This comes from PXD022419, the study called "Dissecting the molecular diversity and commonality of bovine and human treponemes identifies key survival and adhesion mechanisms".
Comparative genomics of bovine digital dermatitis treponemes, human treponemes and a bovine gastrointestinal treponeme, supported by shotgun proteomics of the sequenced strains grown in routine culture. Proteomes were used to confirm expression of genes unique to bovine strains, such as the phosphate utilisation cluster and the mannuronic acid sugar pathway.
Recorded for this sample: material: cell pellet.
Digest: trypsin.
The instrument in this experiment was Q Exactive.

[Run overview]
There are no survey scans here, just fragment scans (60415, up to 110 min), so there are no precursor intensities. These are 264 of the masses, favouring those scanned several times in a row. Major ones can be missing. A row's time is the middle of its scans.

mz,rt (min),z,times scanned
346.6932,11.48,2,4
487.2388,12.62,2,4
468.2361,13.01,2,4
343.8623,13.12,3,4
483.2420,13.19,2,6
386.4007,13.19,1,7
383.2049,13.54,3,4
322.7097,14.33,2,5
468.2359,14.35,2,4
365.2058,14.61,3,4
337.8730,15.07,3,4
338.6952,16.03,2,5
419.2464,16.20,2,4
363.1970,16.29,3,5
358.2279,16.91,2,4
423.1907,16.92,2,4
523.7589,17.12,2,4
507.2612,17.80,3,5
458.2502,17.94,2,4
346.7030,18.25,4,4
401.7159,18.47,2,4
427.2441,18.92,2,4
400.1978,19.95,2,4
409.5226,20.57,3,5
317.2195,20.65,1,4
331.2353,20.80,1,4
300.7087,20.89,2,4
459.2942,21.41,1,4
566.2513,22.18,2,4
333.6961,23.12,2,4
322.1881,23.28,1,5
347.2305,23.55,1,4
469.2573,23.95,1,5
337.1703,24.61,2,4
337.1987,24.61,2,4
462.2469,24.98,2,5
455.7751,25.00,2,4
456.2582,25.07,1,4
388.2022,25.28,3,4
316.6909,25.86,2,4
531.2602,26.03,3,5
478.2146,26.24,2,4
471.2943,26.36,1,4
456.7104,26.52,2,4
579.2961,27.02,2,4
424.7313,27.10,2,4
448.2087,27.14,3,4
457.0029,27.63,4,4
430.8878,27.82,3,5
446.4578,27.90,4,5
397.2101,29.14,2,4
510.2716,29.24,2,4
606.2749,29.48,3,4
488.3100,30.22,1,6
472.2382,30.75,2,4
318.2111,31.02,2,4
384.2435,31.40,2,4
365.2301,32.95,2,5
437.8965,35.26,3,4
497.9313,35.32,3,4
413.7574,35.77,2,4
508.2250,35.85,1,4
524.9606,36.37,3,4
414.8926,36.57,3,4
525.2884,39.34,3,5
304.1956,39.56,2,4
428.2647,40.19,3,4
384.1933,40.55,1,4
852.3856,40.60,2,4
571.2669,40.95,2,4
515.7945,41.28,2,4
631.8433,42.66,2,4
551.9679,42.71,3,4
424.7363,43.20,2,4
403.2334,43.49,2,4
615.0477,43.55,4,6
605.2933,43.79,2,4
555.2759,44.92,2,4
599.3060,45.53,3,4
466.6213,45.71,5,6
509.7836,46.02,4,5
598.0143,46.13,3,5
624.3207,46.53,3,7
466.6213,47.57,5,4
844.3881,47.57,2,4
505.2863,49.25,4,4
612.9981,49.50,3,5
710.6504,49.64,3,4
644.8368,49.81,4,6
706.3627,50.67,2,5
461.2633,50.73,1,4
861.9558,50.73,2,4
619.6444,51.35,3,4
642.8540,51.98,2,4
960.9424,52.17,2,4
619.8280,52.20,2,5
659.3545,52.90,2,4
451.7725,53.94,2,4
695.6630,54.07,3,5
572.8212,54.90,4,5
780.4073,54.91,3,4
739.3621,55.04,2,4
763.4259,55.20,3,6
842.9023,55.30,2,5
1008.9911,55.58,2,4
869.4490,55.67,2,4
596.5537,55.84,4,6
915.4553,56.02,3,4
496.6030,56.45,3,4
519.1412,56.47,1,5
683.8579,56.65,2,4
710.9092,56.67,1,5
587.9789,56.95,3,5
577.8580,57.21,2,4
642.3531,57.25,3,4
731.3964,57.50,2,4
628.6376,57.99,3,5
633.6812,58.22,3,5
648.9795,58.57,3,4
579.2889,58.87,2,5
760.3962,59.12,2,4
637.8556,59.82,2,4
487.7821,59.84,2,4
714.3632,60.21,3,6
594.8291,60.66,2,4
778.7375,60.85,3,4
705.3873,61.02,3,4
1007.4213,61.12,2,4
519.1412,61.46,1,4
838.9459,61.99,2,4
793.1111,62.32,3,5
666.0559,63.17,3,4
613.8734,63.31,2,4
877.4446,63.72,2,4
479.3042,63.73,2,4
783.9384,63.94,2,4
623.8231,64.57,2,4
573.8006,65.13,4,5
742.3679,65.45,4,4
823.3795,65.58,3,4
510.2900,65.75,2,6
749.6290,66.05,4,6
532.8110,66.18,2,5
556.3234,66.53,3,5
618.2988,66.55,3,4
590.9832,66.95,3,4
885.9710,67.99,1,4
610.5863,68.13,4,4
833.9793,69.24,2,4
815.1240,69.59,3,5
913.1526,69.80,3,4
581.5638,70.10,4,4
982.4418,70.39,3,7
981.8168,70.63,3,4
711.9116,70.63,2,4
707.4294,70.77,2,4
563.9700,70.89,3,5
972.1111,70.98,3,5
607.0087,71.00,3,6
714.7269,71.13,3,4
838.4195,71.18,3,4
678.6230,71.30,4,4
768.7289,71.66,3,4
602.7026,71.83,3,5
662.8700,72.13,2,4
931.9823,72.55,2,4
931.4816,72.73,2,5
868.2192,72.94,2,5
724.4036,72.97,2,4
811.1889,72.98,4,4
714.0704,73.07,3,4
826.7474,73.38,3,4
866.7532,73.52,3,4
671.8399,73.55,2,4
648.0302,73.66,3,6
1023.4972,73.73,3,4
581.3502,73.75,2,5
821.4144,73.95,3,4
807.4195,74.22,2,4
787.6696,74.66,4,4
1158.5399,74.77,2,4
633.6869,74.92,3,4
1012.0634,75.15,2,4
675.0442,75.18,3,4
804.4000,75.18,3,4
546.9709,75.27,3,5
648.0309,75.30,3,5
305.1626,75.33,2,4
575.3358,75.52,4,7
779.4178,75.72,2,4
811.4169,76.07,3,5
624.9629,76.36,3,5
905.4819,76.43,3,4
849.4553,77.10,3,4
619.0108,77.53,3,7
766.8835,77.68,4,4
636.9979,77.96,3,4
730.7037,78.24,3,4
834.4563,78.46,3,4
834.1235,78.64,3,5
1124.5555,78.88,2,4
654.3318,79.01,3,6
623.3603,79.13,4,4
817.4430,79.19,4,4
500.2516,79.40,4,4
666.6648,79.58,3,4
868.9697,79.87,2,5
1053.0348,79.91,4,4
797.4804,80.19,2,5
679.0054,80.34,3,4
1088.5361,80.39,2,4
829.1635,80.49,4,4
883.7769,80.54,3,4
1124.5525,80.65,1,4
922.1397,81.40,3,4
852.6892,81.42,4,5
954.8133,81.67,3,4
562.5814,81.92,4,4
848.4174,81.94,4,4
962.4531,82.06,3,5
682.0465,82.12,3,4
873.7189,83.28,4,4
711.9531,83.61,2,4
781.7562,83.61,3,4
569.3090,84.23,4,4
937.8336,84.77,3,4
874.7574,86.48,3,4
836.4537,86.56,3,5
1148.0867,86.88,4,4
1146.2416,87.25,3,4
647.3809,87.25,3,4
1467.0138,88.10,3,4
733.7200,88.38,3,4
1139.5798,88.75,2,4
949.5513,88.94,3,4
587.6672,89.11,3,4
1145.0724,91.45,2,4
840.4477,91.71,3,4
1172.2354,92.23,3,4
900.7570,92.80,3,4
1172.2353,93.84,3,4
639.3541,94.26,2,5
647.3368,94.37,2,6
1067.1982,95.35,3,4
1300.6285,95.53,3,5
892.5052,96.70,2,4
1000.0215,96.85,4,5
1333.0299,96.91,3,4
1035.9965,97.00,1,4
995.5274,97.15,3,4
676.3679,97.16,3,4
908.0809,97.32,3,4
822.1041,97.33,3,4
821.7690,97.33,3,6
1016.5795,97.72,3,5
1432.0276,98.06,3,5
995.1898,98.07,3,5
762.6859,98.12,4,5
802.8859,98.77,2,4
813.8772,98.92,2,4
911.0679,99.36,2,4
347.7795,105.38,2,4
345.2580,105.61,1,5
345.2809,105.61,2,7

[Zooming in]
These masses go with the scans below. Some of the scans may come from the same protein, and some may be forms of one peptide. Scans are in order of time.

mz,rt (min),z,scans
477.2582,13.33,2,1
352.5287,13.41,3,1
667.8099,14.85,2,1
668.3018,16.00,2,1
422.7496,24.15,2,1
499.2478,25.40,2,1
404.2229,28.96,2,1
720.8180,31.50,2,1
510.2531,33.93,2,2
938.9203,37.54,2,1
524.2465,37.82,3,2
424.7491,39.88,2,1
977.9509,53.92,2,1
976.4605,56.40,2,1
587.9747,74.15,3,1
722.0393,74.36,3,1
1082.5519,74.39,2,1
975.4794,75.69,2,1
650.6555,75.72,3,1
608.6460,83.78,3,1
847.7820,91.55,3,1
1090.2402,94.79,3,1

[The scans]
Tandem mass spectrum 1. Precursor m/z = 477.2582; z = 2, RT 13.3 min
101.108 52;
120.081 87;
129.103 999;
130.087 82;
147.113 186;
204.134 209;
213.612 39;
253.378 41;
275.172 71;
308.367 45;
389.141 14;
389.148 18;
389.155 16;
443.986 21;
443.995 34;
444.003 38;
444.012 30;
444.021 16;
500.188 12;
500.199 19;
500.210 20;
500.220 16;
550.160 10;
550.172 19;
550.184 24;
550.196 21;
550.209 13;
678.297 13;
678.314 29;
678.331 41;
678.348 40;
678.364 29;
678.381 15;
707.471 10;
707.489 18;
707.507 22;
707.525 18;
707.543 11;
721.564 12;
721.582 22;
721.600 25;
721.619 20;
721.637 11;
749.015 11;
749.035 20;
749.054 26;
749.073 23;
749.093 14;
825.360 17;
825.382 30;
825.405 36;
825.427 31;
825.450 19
Fragment annotation: 147.113: y1, 204.134: y2, 275.172: y3, 678.348: y7, 825.405: y8, 129.103: y1-H2O, 130.087: y1-NH3, 101.108: a1, 120.081: F immonium
Suggested sequence: KFNSTTAGK, 99%

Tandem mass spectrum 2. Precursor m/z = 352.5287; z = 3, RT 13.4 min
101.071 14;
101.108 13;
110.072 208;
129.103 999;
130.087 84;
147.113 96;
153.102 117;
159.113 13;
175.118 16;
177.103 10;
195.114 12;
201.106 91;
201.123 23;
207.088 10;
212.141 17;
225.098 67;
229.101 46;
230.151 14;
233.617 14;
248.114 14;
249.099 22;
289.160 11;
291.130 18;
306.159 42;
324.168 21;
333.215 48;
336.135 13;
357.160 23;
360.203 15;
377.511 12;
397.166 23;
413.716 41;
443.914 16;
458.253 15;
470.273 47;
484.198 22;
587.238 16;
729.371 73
Fragment annotation: 147.113: y1, 333.215: y3, 470.273: y4, 729.371: y6, 413.716: y7 2+, 230.151: b2, 129.103: y1-H2O, 130.087: y1-NH3, 212.141: b2-H2O, 306.159: int(HSV-H2O), 324.168: int(HSV), 357.160: int(PMQ), 397.166: int(MQH), 484.198: int(MQHS), 101.071: Q immonium, 101.108: K immonium, 110.072: H immonium
Suggested sequence: TKPMQHSVK, 99%

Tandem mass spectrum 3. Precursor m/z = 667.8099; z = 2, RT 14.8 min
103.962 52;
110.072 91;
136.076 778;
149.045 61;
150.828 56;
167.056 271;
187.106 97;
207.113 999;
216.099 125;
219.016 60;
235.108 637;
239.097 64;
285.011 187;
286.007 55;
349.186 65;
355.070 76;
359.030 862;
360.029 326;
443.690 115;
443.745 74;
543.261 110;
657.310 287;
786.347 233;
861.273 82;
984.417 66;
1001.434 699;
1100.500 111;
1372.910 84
Fragment annotation: 349.186: y3, 543.261: y5, 657.310: y6, 786.347: y7, 1001.434: y9, 1100.500: y10, 235.108: b2, 984.417: y9-NH3, 207.113: a2, 187.106: int(VS), 216.099: int(SQ), 110.072: H immonium, 136.076: Y immonium
Suggested sequence: AYVSQENGHSSR, 99%

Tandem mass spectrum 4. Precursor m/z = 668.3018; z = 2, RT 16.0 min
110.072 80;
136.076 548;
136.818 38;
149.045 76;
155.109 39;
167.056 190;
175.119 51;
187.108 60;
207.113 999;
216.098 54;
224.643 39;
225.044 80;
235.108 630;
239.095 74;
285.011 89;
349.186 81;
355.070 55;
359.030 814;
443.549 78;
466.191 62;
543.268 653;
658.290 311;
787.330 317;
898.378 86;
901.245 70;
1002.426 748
Compared with scan 3, this peptide measures about 0.98 Da heavier. Recurring here: that scan's b2, y3 and y5. Shifted by that mass: that scan's y6 to 658.290, y7 to 787.330, y9 to 1002.426.
Fragment annotation: 175.119: y1, 349.186: y3, 543.268: y5, 658.290: y6, 787.330: y7, 1002.426: y9, 235.108: b2, 898.378: y8-NH3, 207.113: a2, 187.108: int(VS), 216.098: int(SQ), 110.072: H immonium, 136.076: Y immonium
Suggested sequence: AYVSQEN[+0.9840]GHSSR, 99%

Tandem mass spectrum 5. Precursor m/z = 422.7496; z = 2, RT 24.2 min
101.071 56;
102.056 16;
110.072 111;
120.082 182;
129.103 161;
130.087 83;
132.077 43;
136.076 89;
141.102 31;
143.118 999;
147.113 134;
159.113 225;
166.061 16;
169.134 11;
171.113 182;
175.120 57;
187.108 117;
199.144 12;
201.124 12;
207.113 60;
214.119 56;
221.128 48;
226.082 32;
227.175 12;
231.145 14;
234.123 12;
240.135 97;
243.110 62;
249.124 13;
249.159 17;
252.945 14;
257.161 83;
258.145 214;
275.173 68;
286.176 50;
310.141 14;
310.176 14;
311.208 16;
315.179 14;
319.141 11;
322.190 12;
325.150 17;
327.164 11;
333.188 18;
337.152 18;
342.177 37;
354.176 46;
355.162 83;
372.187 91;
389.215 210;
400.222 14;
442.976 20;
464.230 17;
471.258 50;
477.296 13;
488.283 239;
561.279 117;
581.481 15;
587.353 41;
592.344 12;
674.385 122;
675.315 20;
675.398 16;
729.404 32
Fragment annotation: 147.113: y1, 275.173: y2, 389.215: y3, 488.283: y4, 587.353: y5, 674.385: y6, 171.113: b2, 258.145: b3, 129.103: y1-H2O, 130.087: y1-NH3, 257.161: y2-H2O, 372.187: y3-NH3, 471.258: y4-NH3, 240.135: b3-H2O, 143.118: a2, 159.113: int(SV-CO), 187.108: int(SV), 199.144: int(VV), 201.124: int(LS), 214.119: int(VN), 243.110: int(NQ), 286.176: int(SVV), 342.177: int(VNQ), 400.222: int(SVVN), 101.071: Q immonium
Suggested sequence: GLSVVNQK, 99%

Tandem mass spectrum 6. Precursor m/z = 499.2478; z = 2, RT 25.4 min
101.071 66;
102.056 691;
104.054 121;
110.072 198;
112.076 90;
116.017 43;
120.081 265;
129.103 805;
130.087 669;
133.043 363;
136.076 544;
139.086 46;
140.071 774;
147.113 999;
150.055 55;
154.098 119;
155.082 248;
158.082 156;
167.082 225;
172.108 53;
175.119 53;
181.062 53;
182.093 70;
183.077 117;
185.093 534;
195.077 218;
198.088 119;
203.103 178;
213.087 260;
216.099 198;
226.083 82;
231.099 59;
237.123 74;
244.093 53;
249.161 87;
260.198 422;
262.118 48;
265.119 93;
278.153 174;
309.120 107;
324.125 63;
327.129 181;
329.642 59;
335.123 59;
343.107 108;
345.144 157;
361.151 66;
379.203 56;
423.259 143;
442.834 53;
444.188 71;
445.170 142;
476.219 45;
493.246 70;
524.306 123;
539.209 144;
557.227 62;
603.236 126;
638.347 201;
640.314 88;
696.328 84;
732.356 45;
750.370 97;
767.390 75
Fragment annotation: 147.113: y1, 260.198: y2, 423.259: y3, 524.306: y4, 638.347: y5, 767.390: y6, 231.099: b2, 129.103: y1-H2O, 130.087: y1-NH3, 750.370: y6-NH3, 213.087: b2-H2O, 557.227: b5-H2O, 102.056: a1, 203.103: a2, 136.076: Y immonium
Suggested sequence: ETENTYLK, 99%

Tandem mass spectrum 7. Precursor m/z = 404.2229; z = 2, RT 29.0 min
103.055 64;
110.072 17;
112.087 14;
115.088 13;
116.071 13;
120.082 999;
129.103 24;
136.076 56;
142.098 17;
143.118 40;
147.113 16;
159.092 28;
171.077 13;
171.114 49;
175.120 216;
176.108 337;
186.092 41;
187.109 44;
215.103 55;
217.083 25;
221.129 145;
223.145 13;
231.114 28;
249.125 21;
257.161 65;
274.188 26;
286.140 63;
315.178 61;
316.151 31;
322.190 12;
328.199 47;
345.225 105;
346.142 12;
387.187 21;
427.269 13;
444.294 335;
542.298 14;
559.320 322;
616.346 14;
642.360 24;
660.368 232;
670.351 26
Fragment annotation: 175.120: y1, 274.188: y2, 345.225: y3, 444.294: y4, 559.320: y5, 660.368: y6, 249.125: b2, 257.161: y2-NH3, 328.199: y3-NH3, 427.269: y4-NH3, 542.298: y5-NH3, 642.360: y6-H2O, 231.114: b2-H2O, 346.142: b3-H2O, 221.129: a2, 143.118: int(VA-CO), 171.114: int(VA), 187.109: int(DV-CO), 215.103: int(DV), 217.083: int(TD), 286.140: int(DVA), 316.151: int(TDV), 387.187: int(TDVA), 112.087: R-NH3 immonium, 120.082: F immonium
Suggested sequence: FTDVAVR, 99%

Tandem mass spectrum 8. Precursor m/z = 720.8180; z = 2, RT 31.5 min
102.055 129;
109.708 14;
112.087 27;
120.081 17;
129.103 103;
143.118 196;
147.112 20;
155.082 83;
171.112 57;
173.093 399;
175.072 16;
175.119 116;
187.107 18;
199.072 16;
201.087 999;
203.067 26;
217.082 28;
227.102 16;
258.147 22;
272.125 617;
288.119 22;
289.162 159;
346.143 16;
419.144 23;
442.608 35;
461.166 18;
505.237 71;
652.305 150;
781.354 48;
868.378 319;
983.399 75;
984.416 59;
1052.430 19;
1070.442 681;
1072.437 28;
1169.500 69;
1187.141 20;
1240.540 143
Fragment annotation: 175.119: y1, 289.162: y2, 505.237: y4, 652.305: y5, 781.354: y6, 868.378: y7, 983.399: y8, 1070.442: y9, 1169.500: y10, 1240.540: y11, 201.087: b2, 272.125: b3, 1052.430: y9-H2O, 173.093: a2, 143.118: int(AV-CO), 171.112: int(AV), 175.072: int(SD-CO), 187.107: int(VS), 199.072: int(SE-H2O), 203.067: int(SD), 217.082: int(SE), 258.147: int(AVS), 419.144: int(SDSE), 102.055: E immonium, 112.087: R-NH3 immonium, 120.081: F immonium
Suggested sequence: AEAVSDSEFSENR, 99%

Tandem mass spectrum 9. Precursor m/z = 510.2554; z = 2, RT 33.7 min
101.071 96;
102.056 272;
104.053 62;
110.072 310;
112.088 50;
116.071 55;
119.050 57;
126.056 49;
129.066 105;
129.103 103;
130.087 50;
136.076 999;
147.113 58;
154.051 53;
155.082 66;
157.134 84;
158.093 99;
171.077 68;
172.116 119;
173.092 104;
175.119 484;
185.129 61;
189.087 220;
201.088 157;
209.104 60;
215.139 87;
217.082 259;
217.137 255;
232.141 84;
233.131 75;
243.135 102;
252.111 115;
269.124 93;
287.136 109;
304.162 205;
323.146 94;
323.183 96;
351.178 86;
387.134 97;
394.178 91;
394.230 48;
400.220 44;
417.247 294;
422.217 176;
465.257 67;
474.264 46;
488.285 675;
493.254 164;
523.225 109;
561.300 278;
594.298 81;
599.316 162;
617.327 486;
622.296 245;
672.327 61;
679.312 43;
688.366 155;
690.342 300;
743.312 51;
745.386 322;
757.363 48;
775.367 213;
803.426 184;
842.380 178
Fragment annotation: 175.119: y1, 232.141: y2, 474.264: y4, 561.300: y5, 690.342: y6, 803.426: y7, 217.082: b2, 158.093: y1-NH3, 672.327: y6-H2O, 189.087: a2, 102.056: E immonium, 112.088: R-NH3 immonium
Suggested sequence: SEIESLEGR, 99%
Probably mixed in: VGGHAAEYGAEALER [z=3] - 304.162: y2, 351.178: b4, 417.247: y3, 422.217: b5, 488.285: y4, 493.254: b6, 617.327: y5, 622.296: b7, 688.366: y6, 745.386: y7, 842.380: b9

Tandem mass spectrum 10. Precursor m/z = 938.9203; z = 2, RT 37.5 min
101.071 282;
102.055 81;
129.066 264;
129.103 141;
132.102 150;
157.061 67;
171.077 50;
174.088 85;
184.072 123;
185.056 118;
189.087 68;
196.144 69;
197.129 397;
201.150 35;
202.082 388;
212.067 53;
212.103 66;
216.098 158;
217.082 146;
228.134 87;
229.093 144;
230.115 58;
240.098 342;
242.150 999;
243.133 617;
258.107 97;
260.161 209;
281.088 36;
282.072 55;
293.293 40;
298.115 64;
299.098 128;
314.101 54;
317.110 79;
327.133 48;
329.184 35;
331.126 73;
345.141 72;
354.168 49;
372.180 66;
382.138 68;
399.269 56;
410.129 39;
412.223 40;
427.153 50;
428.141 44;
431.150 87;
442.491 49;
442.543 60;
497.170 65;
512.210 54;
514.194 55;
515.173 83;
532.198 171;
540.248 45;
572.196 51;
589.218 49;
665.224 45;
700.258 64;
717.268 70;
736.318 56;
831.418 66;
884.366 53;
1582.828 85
Fragment annotation: 132.102: y1, 260.161: y2, 202.082: b2, 317.110: b3, 431.150: b4, 532.198: b5, 589.218: b6, 717.268: b7, 242.150: y2-H2O, 243.133: y2-NH3, 372.180: y3-NH3, 184.072: b2-H2O, 185.056: b2-NH3, 299.098: b3-H2O, 514.194: b5-H2O, 515.173: b5-NH3, 572.196: b6-NH3, 700.258: b7-NH3, 174.088: a2, 329.184: int(TNL), 331.126: int(DNT), 345.141: int(SEQ), 101.071: Q immonium, 102.055: E immonium
Suggested sequence: NSDNTGQQTNLNNSEQI, 99%

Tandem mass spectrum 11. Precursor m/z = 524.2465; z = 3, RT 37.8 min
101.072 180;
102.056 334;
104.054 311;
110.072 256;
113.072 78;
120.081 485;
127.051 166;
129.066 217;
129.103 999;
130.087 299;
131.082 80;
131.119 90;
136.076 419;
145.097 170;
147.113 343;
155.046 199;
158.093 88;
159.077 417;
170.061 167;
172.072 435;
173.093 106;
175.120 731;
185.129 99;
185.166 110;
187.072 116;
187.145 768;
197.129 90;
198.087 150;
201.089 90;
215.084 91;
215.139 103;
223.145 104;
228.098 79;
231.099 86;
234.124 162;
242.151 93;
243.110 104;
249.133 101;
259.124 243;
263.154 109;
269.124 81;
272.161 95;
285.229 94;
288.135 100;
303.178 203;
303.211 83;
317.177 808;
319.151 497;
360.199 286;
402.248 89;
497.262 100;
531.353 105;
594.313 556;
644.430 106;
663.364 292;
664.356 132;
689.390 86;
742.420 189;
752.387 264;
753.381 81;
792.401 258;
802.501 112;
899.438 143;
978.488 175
Fragment annotation: 175.120: y1, 303.178: y3, 360.199: y4, 497.262: y5, 249.133: y5 2+, 594.313: y6, 752.387: y8, 899.438: y9, 172.072: b2, 243.110: b3, 158.093: y1-NH3, 155.046: b2-NH3, 102.056: E immonium, 110.072: H immonium, 120.081: F immonium
Suggested sequence: GNAEWNFSAPHGAGR, 99%

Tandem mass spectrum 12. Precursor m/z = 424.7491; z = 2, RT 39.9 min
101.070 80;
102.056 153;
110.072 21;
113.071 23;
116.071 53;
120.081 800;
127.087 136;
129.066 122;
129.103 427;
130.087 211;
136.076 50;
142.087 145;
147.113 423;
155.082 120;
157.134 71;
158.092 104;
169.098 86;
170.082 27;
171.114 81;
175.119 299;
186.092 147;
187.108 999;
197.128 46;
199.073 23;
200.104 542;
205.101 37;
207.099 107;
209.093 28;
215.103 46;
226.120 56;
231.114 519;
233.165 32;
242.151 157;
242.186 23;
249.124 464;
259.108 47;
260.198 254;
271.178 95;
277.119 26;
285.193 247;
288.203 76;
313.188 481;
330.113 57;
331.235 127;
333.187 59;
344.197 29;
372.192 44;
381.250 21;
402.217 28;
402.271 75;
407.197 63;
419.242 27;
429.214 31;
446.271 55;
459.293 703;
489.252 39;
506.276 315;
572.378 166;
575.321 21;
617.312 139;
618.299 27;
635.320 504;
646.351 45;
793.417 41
Fragment annotation: 147.113: y1, 260.198: y2, 331.235: y3, 402.271: y4, 459.293: y5, 572.378: y6, 277.119: b2, 129.103: y1-H2O, 130.087: y1-NH3, 242.186: y2-H2O, 259.108: b2-H2O, 372.192: b3-H2O, 429.214: b4-H2O, 102.056: a1, 249.124: a2, 200.104: int(GAA), 242.151: int(IGA), 313.188: int(IGAA), 120.081: F immonium
Suggested sequence: EFIGAAIK, 99%

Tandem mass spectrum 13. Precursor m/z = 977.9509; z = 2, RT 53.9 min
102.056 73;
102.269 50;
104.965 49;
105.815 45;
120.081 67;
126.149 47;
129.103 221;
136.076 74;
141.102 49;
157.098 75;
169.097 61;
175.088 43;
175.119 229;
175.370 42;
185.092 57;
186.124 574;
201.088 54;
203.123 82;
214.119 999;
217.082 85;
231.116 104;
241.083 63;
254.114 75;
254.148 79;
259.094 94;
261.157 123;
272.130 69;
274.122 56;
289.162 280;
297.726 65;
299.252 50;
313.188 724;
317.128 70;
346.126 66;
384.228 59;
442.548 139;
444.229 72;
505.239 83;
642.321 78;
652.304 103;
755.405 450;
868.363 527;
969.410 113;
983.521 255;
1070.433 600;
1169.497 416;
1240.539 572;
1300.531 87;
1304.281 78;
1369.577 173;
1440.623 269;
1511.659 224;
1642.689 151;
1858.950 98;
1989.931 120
Relative to scan 8, this peptide measures about 514.27 Da heavier. Recurring here: scan 8's y1, y2, y4, y5, y7, y9, y10 and y11.
Fragment annotation: 175.119: y1, 289.162: y2, 505.239: y4, 652.304: y5, 868.363: y7, 1070.433: y9, 1169.497: y10, 1240.539: y11, 1369.577: y12, 1440.623: y13, 1511.659: y14, 1642.689: y15, 214.119: b2, 313.188: b3, 444.229: b4, 272.130: y2-NH3, 186.124: a2, 201.088: int(AE), 203.123: int(VM-CO), 217.082: int(SE), 231.116: int(VM), 274.122: int(MAA), 102.056: E immonium, 120.081: F immonium
Suggested sequence: NVVMAAEAVSDSEFSENR, 99%

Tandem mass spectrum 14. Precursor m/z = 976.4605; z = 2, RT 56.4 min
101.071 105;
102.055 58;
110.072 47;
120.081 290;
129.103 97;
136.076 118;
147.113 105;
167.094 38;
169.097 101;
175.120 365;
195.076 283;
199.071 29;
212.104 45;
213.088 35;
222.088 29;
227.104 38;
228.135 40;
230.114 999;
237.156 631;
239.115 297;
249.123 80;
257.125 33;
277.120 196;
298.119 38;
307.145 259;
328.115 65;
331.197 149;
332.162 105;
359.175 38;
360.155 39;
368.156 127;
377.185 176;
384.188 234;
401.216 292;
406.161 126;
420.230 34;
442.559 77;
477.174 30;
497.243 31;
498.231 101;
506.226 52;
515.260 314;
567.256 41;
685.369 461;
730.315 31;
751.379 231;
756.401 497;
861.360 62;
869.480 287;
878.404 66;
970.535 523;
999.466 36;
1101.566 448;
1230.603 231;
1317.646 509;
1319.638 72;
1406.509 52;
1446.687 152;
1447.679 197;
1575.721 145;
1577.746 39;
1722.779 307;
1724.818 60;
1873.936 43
Fragment annotation: 175.120: y1, 401.216: y3, 515.260: y4, 685.369: y6, 756.401: y7, 869.480: y8, 970.535: y9, 1101.566: y10, 1230.603: y11, 1317.646: y12, 1446.687: y13, 1575.721: y14, 1722.779: y15, 230.114: b2, 377.185: b3, 506.226: b4, 384.188: y3-NH3, 497.243: y4-H2O, 498.231: y4-NH3, 212.104: b2-H2O, 213.088: b2-NH3, 359.175: b3-H2O, 360.155: b3-NH3, 227.104: int(PE), 228.135: int(IN), 249.123: int(FE-CO), 277.120: int(FE), 406.161: int(FEE), 101.071: Q immonium, 102.055: E immonium, 120.081: F immonium, 1447.679: y13 isotope
Suggested sequence: TQFEESEMTLAGINPER, 99%

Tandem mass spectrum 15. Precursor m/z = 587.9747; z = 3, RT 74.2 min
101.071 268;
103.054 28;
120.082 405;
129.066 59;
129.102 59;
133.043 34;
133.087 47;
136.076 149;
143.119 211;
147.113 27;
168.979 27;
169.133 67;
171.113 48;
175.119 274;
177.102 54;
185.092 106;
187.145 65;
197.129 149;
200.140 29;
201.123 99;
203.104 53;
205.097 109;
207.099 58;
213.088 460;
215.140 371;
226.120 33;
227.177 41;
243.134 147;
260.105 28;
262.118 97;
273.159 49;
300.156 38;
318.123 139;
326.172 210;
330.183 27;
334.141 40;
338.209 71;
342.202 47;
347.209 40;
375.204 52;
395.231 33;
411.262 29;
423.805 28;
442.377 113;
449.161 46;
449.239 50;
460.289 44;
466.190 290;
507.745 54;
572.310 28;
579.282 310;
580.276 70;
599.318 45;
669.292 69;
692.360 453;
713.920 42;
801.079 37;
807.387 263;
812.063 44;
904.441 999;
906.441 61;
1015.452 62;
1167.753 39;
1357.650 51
Fragment annotation: 175.119: y1, 466.190: y3, 692.360: y5, 807.387: y6, 904.441: y7, 243.134: b2, 318.123: y2-NH3, 449.161: y3-NH3, 507.745: y8-H2O 2+, 338.209: b3-H2O, 395.231: b4-H2O, 599.318: b6-H2O, 215.140: a2, 143.119: int(LG-CO), 171.113: int(LG), 177.102: int(GF-CO), 185.092: int(PD-CO), 205.097: int(GF), 213.088: int(PD), 226.120: int(QP), 227.177: int(LL), 262.118: int(GFG), 326.172: int(PDI), 342.202: int(DII), 375.204: int(LGFG), 101.071: Q immonium, 120.082: F immonium, 133.043: C(cam) immonium
Suggested sequence: ELLGFGIQPDIIMC[+57.0215]R, 99%

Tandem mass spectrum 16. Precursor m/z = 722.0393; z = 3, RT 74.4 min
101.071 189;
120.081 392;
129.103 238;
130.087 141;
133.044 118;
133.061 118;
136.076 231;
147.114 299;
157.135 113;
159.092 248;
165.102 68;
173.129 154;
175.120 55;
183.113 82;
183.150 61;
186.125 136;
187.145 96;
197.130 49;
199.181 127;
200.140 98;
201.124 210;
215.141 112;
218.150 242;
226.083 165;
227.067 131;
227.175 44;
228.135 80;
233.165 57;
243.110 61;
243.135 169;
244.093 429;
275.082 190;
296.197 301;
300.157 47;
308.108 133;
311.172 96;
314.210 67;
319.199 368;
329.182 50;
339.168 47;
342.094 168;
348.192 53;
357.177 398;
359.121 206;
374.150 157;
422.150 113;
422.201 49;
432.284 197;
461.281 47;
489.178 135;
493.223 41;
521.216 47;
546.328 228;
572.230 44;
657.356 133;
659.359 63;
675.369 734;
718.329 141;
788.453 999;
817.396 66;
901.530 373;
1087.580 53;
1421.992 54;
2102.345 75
Fragment annotation: 147.114: y1, 218.150: y2, 319.199: y3, 432.284: y4, 546.328: y5, 675.369: y6, 788.453: y7, 901.530: y8, 201.124: b2, 314.210: b3, 461.281: b4, 129.103: y1-H2O, 130.087: y1-NH3, 200.140: y2-H2O, 657.356: y6-H2O, 329.182: y6-H2O 2+, 183.113: b2-H2O, 296.197: b3-H2O, 718.329: b6-NH3, 817.396: b7-NH3, 173.129: a2, 187.145: int(LT-CO), 197.130: int(LT-H2O), 199.181: int(II-CO), 215.141: int(LT), 227.175: int(II), 228.135: int(NL), 243.135: int(IE), 244.093: int(DQ), 275.082: int(C[+57.0215]N), 300.157: int(DAI), 308.108: int(FC[+57.0215]), 339.168: int(IEN-H2O), 348.192: int(SLF), 357.177: int(IEN), 359.121: int(DQD), 374.150: int(C[+57.0215]NV), 422.150: int(FC[+57.0215]N), 489.178: int(C[+57.0215]NVD), 521.216: int(FC[+57.0215]NV), 101.071: Q immonium, 120.081: F immonium, 133.044: C(cam) immonium
Suggested sequence: LSLFC[+57.0215]NVDQDAIIENLTAK, 99%

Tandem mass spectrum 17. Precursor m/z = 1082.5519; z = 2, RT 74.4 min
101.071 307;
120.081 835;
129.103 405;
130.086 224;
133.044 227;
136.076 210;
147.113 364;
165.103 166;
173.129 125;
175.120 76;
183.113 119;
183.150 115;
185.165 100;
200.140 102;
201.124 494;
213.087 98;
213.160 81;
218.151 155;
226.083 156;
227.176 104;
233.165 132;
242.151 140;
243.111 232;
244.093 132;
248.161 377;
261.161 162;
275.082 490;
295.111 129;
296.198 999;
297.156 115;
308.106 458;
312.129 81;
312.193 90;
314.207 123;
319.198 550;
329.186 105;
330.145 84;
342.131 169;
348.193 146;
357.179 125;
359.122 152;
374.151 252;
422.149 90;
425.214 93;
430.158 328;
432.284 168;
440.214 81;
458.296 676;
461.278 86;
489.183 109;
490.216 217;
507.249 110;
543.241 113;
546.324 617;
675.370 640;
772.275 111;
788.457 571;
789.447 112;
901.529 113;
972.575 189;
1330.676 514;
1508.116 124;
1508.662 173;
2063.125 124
Same neutral mass as scan 16, in a different charge state and at about the same time. The peaks in common include scan 16's y1, y2, y3, y4, y5, y6, y7 and y8.
Fragment annotation: 147.113: y1, 218.151: y2, 319.198: y3, 432.284: y4, 546.324: y5, 675.370: y6, 788.457: y7, 901.529: y8, 972.575: y9, 1330.676: y12, 201.124: b2, 314.207: b3, 461.278: b4, 129.103: y1-H2O, 130.086: y1-NH3, 200.140: y2-H2O, 183.113: b2-H2O, 296.198: b3-H2O, 173.129: a2, 227.176: int(II), 233.165: int(LF-CO), 244.093: int(DQ), 261.161: int(LF), 275.082: int(C[+57.0215]N), 308.106: int(FC[+57.0215]), 348.193: int(SLF), 357.179: int(IEN), 359.122: int(DQD), 374.151: int(C[+57.0215]NV), 422.149: int(FC[+57.0215]N), 430.158: int(DQDA), 101.071: Q immonium, 120.081: F immonium, 133.044: C(cam) immonium
Suggested sequence: LSLFC[+57.0215]NVDQDAIIENLTAK, 99%

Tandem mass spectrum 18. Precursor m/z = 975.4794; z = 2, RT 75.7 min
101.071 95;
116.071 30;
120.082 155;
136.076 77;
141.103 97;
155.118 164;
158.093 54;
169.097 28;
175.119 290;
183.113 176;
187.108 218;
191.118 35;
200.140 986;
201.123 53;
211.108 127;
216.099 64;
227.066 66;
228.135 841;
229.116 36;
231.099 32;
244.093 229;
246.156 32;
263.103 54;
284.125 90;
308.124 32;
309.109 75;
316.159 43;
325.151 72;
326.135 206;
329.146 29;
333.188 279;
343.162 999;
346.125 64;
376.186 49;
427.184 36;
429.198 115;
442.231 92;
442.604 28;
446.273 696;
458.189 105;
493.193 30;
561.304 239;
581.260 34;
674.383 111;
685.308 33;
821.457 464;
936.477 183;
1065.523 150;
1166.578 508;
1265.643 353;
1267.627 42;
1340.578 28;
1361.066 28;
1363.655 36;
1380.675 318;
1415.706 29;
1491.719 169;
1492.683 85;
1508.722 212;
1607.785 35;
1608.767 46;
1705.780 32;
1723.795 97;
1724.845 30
Fragment annotation: 175.119: y1, 246.156: y2, 333.188: y3, 446.273: y4, 561.304: y5, 674.383: y6, 821.457: y7, 936.477: y8, 1065.523: y9, 1166.578: y10, 1265.643: y11, 1380.675: y12, 1508.722: y13, 1607.785: y14, 228.135: b2, 343.162: b3, 442.231: b4, 685.308: b6, 158.093: y1-NH3, 316.159: y3-NH3, 1363.655: y12-NH3, 1491.719: y13-NH3, 1705.780: y15-NH3, 211.108: b2-NH3, 325.151: b3-H2O, 326.135: b3-NH3, 200.140: a2, 183.113: int(VT-H2O), 201.123: int(VT), 216.099: int(QD-CO), 231.099: int(TE), 244.093: int(QD), 263.103: int(DF), 346.125: int(TED), 376.186: int(DFI), 458.189: int(DVQD), 493.193: int(TEDF), 101.071: Q immonium, 120.082: F immonium
Suggested sequence: NIDVQDVTEDFIDISAR, 99%

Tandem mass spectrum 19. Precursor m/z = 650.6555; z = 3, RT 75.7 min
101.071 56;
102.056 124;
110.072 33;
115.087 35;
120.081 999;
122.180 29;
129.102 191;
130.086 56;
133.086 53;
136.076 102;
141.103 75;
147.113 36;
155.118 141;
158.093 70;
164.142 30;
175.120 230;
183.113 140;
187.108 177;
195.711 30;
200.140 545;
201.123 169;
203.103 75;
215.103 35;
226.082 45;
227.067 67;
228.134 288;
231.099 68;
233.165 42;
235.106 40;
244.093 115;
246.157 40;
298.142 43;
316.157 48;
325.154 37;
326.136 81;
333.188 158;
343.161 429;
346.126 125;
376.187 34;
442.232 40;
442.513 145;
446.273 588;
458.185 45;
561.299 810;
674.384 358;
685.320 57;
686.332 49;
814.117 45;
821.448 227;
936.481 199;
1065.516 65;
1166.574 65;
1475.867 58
The same neutral mass as scan 18, at another charge and at about the same time. Recurring here: that scan's y3, y4, y5, y6, y7, y8, y9 and y10.
Fragment annotation: 175.120: y1, 246.157: y2, 333.188: y3, 446.273: y4, 561.299: y5, 674.384: y6, 821.448: y7, 936.481: y8, 1065.516: y9, 1166.574: y10, 228.134: b2, 343.161: b3, 442.232: b4, 685.320: b6, 158.093: y1-NH3, 316.157: y3-NH3, 325.154: b3-H2O, 326.136: b3-NH3, 200.140: a2, 183.113: int(VT-H2O), 187.108: int(DV-CO), 201.123: int(VT), 203.103: int(TE-CO), 215.103: int(DV), 231.099: int(TE), 244.093: int(QD), 346.126: int(TED), 376.187: int(DFI), 101.071: Q immonium, 102.056: E immonium, 120.081: F immonium
Suggested sequence: NIDVQDVTEDFIDISAR, 99%

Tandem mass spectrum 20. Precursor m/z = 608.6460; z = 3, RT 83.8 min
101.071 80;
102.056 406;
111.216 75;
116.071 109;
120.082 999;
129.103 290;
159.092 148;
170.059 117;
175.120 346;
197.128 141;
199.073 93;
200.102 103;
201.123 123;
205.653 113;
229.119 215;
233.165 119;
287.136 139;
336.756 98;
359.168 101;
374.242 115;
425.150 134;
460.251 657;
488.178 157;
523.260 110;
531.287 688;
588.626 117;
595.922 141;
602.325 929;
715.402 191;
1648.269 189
Fragment annotation: 175.120: y1, 460.251: y4, 531.287: y5, 602.325: y6, 715.402: y7, 287.136: y2-NH3, 488.178: b4-H2O, 102.056: a1, 200.102: int(AAG), 201.123: int(DL-CO), 229.119: int(DL), 374.242: int(LFI), 120.082: F immonium
Suggested sequence: ENFDLFITELAAGVER, 90%

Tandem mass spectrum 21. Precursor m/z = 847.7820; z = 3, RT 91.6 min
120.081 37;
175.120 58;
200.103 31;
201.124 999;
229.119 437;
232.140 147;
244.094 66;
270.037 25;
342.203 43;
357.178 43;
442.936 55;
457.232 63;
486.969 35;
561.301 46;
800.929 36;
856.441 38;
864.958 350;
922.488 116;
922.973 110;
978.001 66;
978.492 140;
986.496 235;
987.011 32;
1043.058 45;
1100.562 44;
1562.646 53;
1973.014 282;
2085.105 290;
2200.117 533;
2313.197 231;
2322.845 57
Relative to scan 9, the neutral mass is about 1521.83 Da heavier. The peaks in common include that scan's y1, y2 and y5.
Fragment annotation: 175.120: y1, 232.140: y2, 561.301: y5, 800.929: y14 2+, 864.958: y15 2+, 922.488: y16 2+, 986.496: y17 2+, 2085.105: y18, 1043.058: y18 2+, 2200.117: y19, 1100.562: y19 2+, 2313.197: y20, 229.119: b2, 342.203: b3, 457.232: b4, 856.441: y15-NH3 2+, 978.001: y17-NH3 2+, 201.124: a2, 200.103: int(QA), 244.094: int(QD), 357.178: int(DIQ)
Suggested sequence: DILDIQDQIQALRSEIESLEGR, 90%

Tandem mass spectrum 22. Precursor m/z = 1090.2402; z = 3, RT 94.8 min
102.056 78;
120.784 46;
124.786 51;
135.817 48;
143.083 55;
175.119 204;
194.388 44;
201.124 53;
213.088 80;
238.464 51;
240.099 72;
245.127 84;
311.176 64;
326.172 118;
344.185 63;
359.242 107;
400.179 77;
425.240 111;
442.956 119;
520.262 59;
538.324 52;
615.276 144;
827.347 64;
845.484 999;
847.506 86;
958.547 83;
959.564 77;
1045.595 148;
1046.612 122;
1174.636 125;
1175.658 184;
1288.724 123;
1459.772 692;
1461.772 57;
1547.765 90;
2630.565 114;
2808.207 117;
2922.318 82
Fragment annotation: 175.119: y1, 359.242: y3, 845.484: y7, 1045.595: y9, 1174.636: y10, 1459.772: y13, 143.083: b2, 400.179: b4, 615.276: b6, 827.347: b8, 201.124: int(TV), 213.088: int(PD), 245.127: int(PF), 326.172: int(PDI), 425.240: int(PDIV), 538.324: int(PDIVI), 102.056: E immonium
Suggested sequence: AAEQTNPDIVITEIGGTVGDIESLPFIEAIR, 90%

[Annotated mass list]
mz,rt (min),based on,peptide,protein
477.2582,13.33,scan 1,KFNSTTAGK,pyrG
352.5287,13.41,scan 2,TKPMQHSVK,pyrG
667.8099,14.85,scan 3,AYVSQENGHSSR,DUF4349 domain-containing protein (A0A0B7GXD1)
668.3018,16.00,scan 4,AYVSQEN[+0.9840]GHSSR,DUF4349 domain-containing protein (A0A0B7GXD1)
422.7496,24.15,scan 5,GLSVVNQK,pyrG
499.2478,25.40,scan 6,ETENTYLK,DUF4349 domain-containing protein (A0A0B7GXD1)
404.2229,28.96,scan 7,FTDVAVR,pyrG
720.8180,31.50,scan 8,AEAVSDSEFSENR,DUF4349 domain-containing protein (A0A0B7GXD1)
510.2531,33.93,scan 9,SEIESLEGR,DUF4349 domain-containing protein (A0A0B7GXD1)
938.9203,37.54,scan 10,NSDNTGQQTNLNNSEQI,DUF4349 domain-containing protein (A0A0B7GXD1)
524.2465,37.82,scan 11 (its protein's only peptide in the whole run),GNAEWNFSAPHGAGR,3'-phosphate/5'-hydroxy nucleic acid ligase (A0A0B7GXE5) (rests on one peptide)
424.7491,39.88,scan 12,EFIGAAIK,pyrG
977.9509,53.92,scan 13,NVVMAAEAVSDSEFSENR,DUF4349 domain-containing protein (A0A0B7GXD1)
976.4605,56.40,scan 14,TQFEESEMTLAGINPER,pyrG
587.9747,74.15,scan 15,ELLGFGIQPDIIMC[+57.0215]R,pyrG
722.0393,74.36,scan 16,LSLFC[+57.0215]NVDQDAIIENLTAK,pyrG
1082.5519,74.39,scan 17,LSLFC[+57.0215]NVDQDAIIENLTAK,pyrG
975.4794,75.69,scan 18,NIDVQDVTEDFIDISAR,DUF4349 domain-containing protein (A0A0B7GXD1)
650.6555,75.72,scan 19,NIDVQDVTEDFIDISAR,DUF4349 domain-containing protein (A0A0B7GXD1)
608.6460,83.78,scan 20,ENFDLFITELAAGVER,DUF4349 domain-containing protein (A0A0B7GXD1)
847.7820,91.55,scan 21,DILDIQDQIQALRSEIESLEGR,DUF4349 domain-containing protein (A0A0B7GXD1)
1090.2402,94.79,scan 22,AAEQTNPDIVITEIGGTVGDIESLPFIEAIR,pyrG

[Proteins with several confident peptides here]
- Scans 1, 2, 5, 7, 12, 14, 15, 16, 17 and 22: 9 peptides of CTP synthase (pyrG, A0A0B7GX09, Treponema phagedenis). These scans cover residues 33-40, 79-94, 130-160, 190-213, 226-244, 472-488 and 524-531 of its 535 residues.
- Scans 3, 4, 6, 8, 9, 10, 13, 18, 19, 20 and 21: 9 peptides of DUF4349 domain-containing protein (FUT82_05665, A0A0B7GXD1, Treponema phagedenis). These scans cover residues 26-43, 106-117, 131-146, 151-167, 173-180, 190-211 and 291-307 of its 307 residues.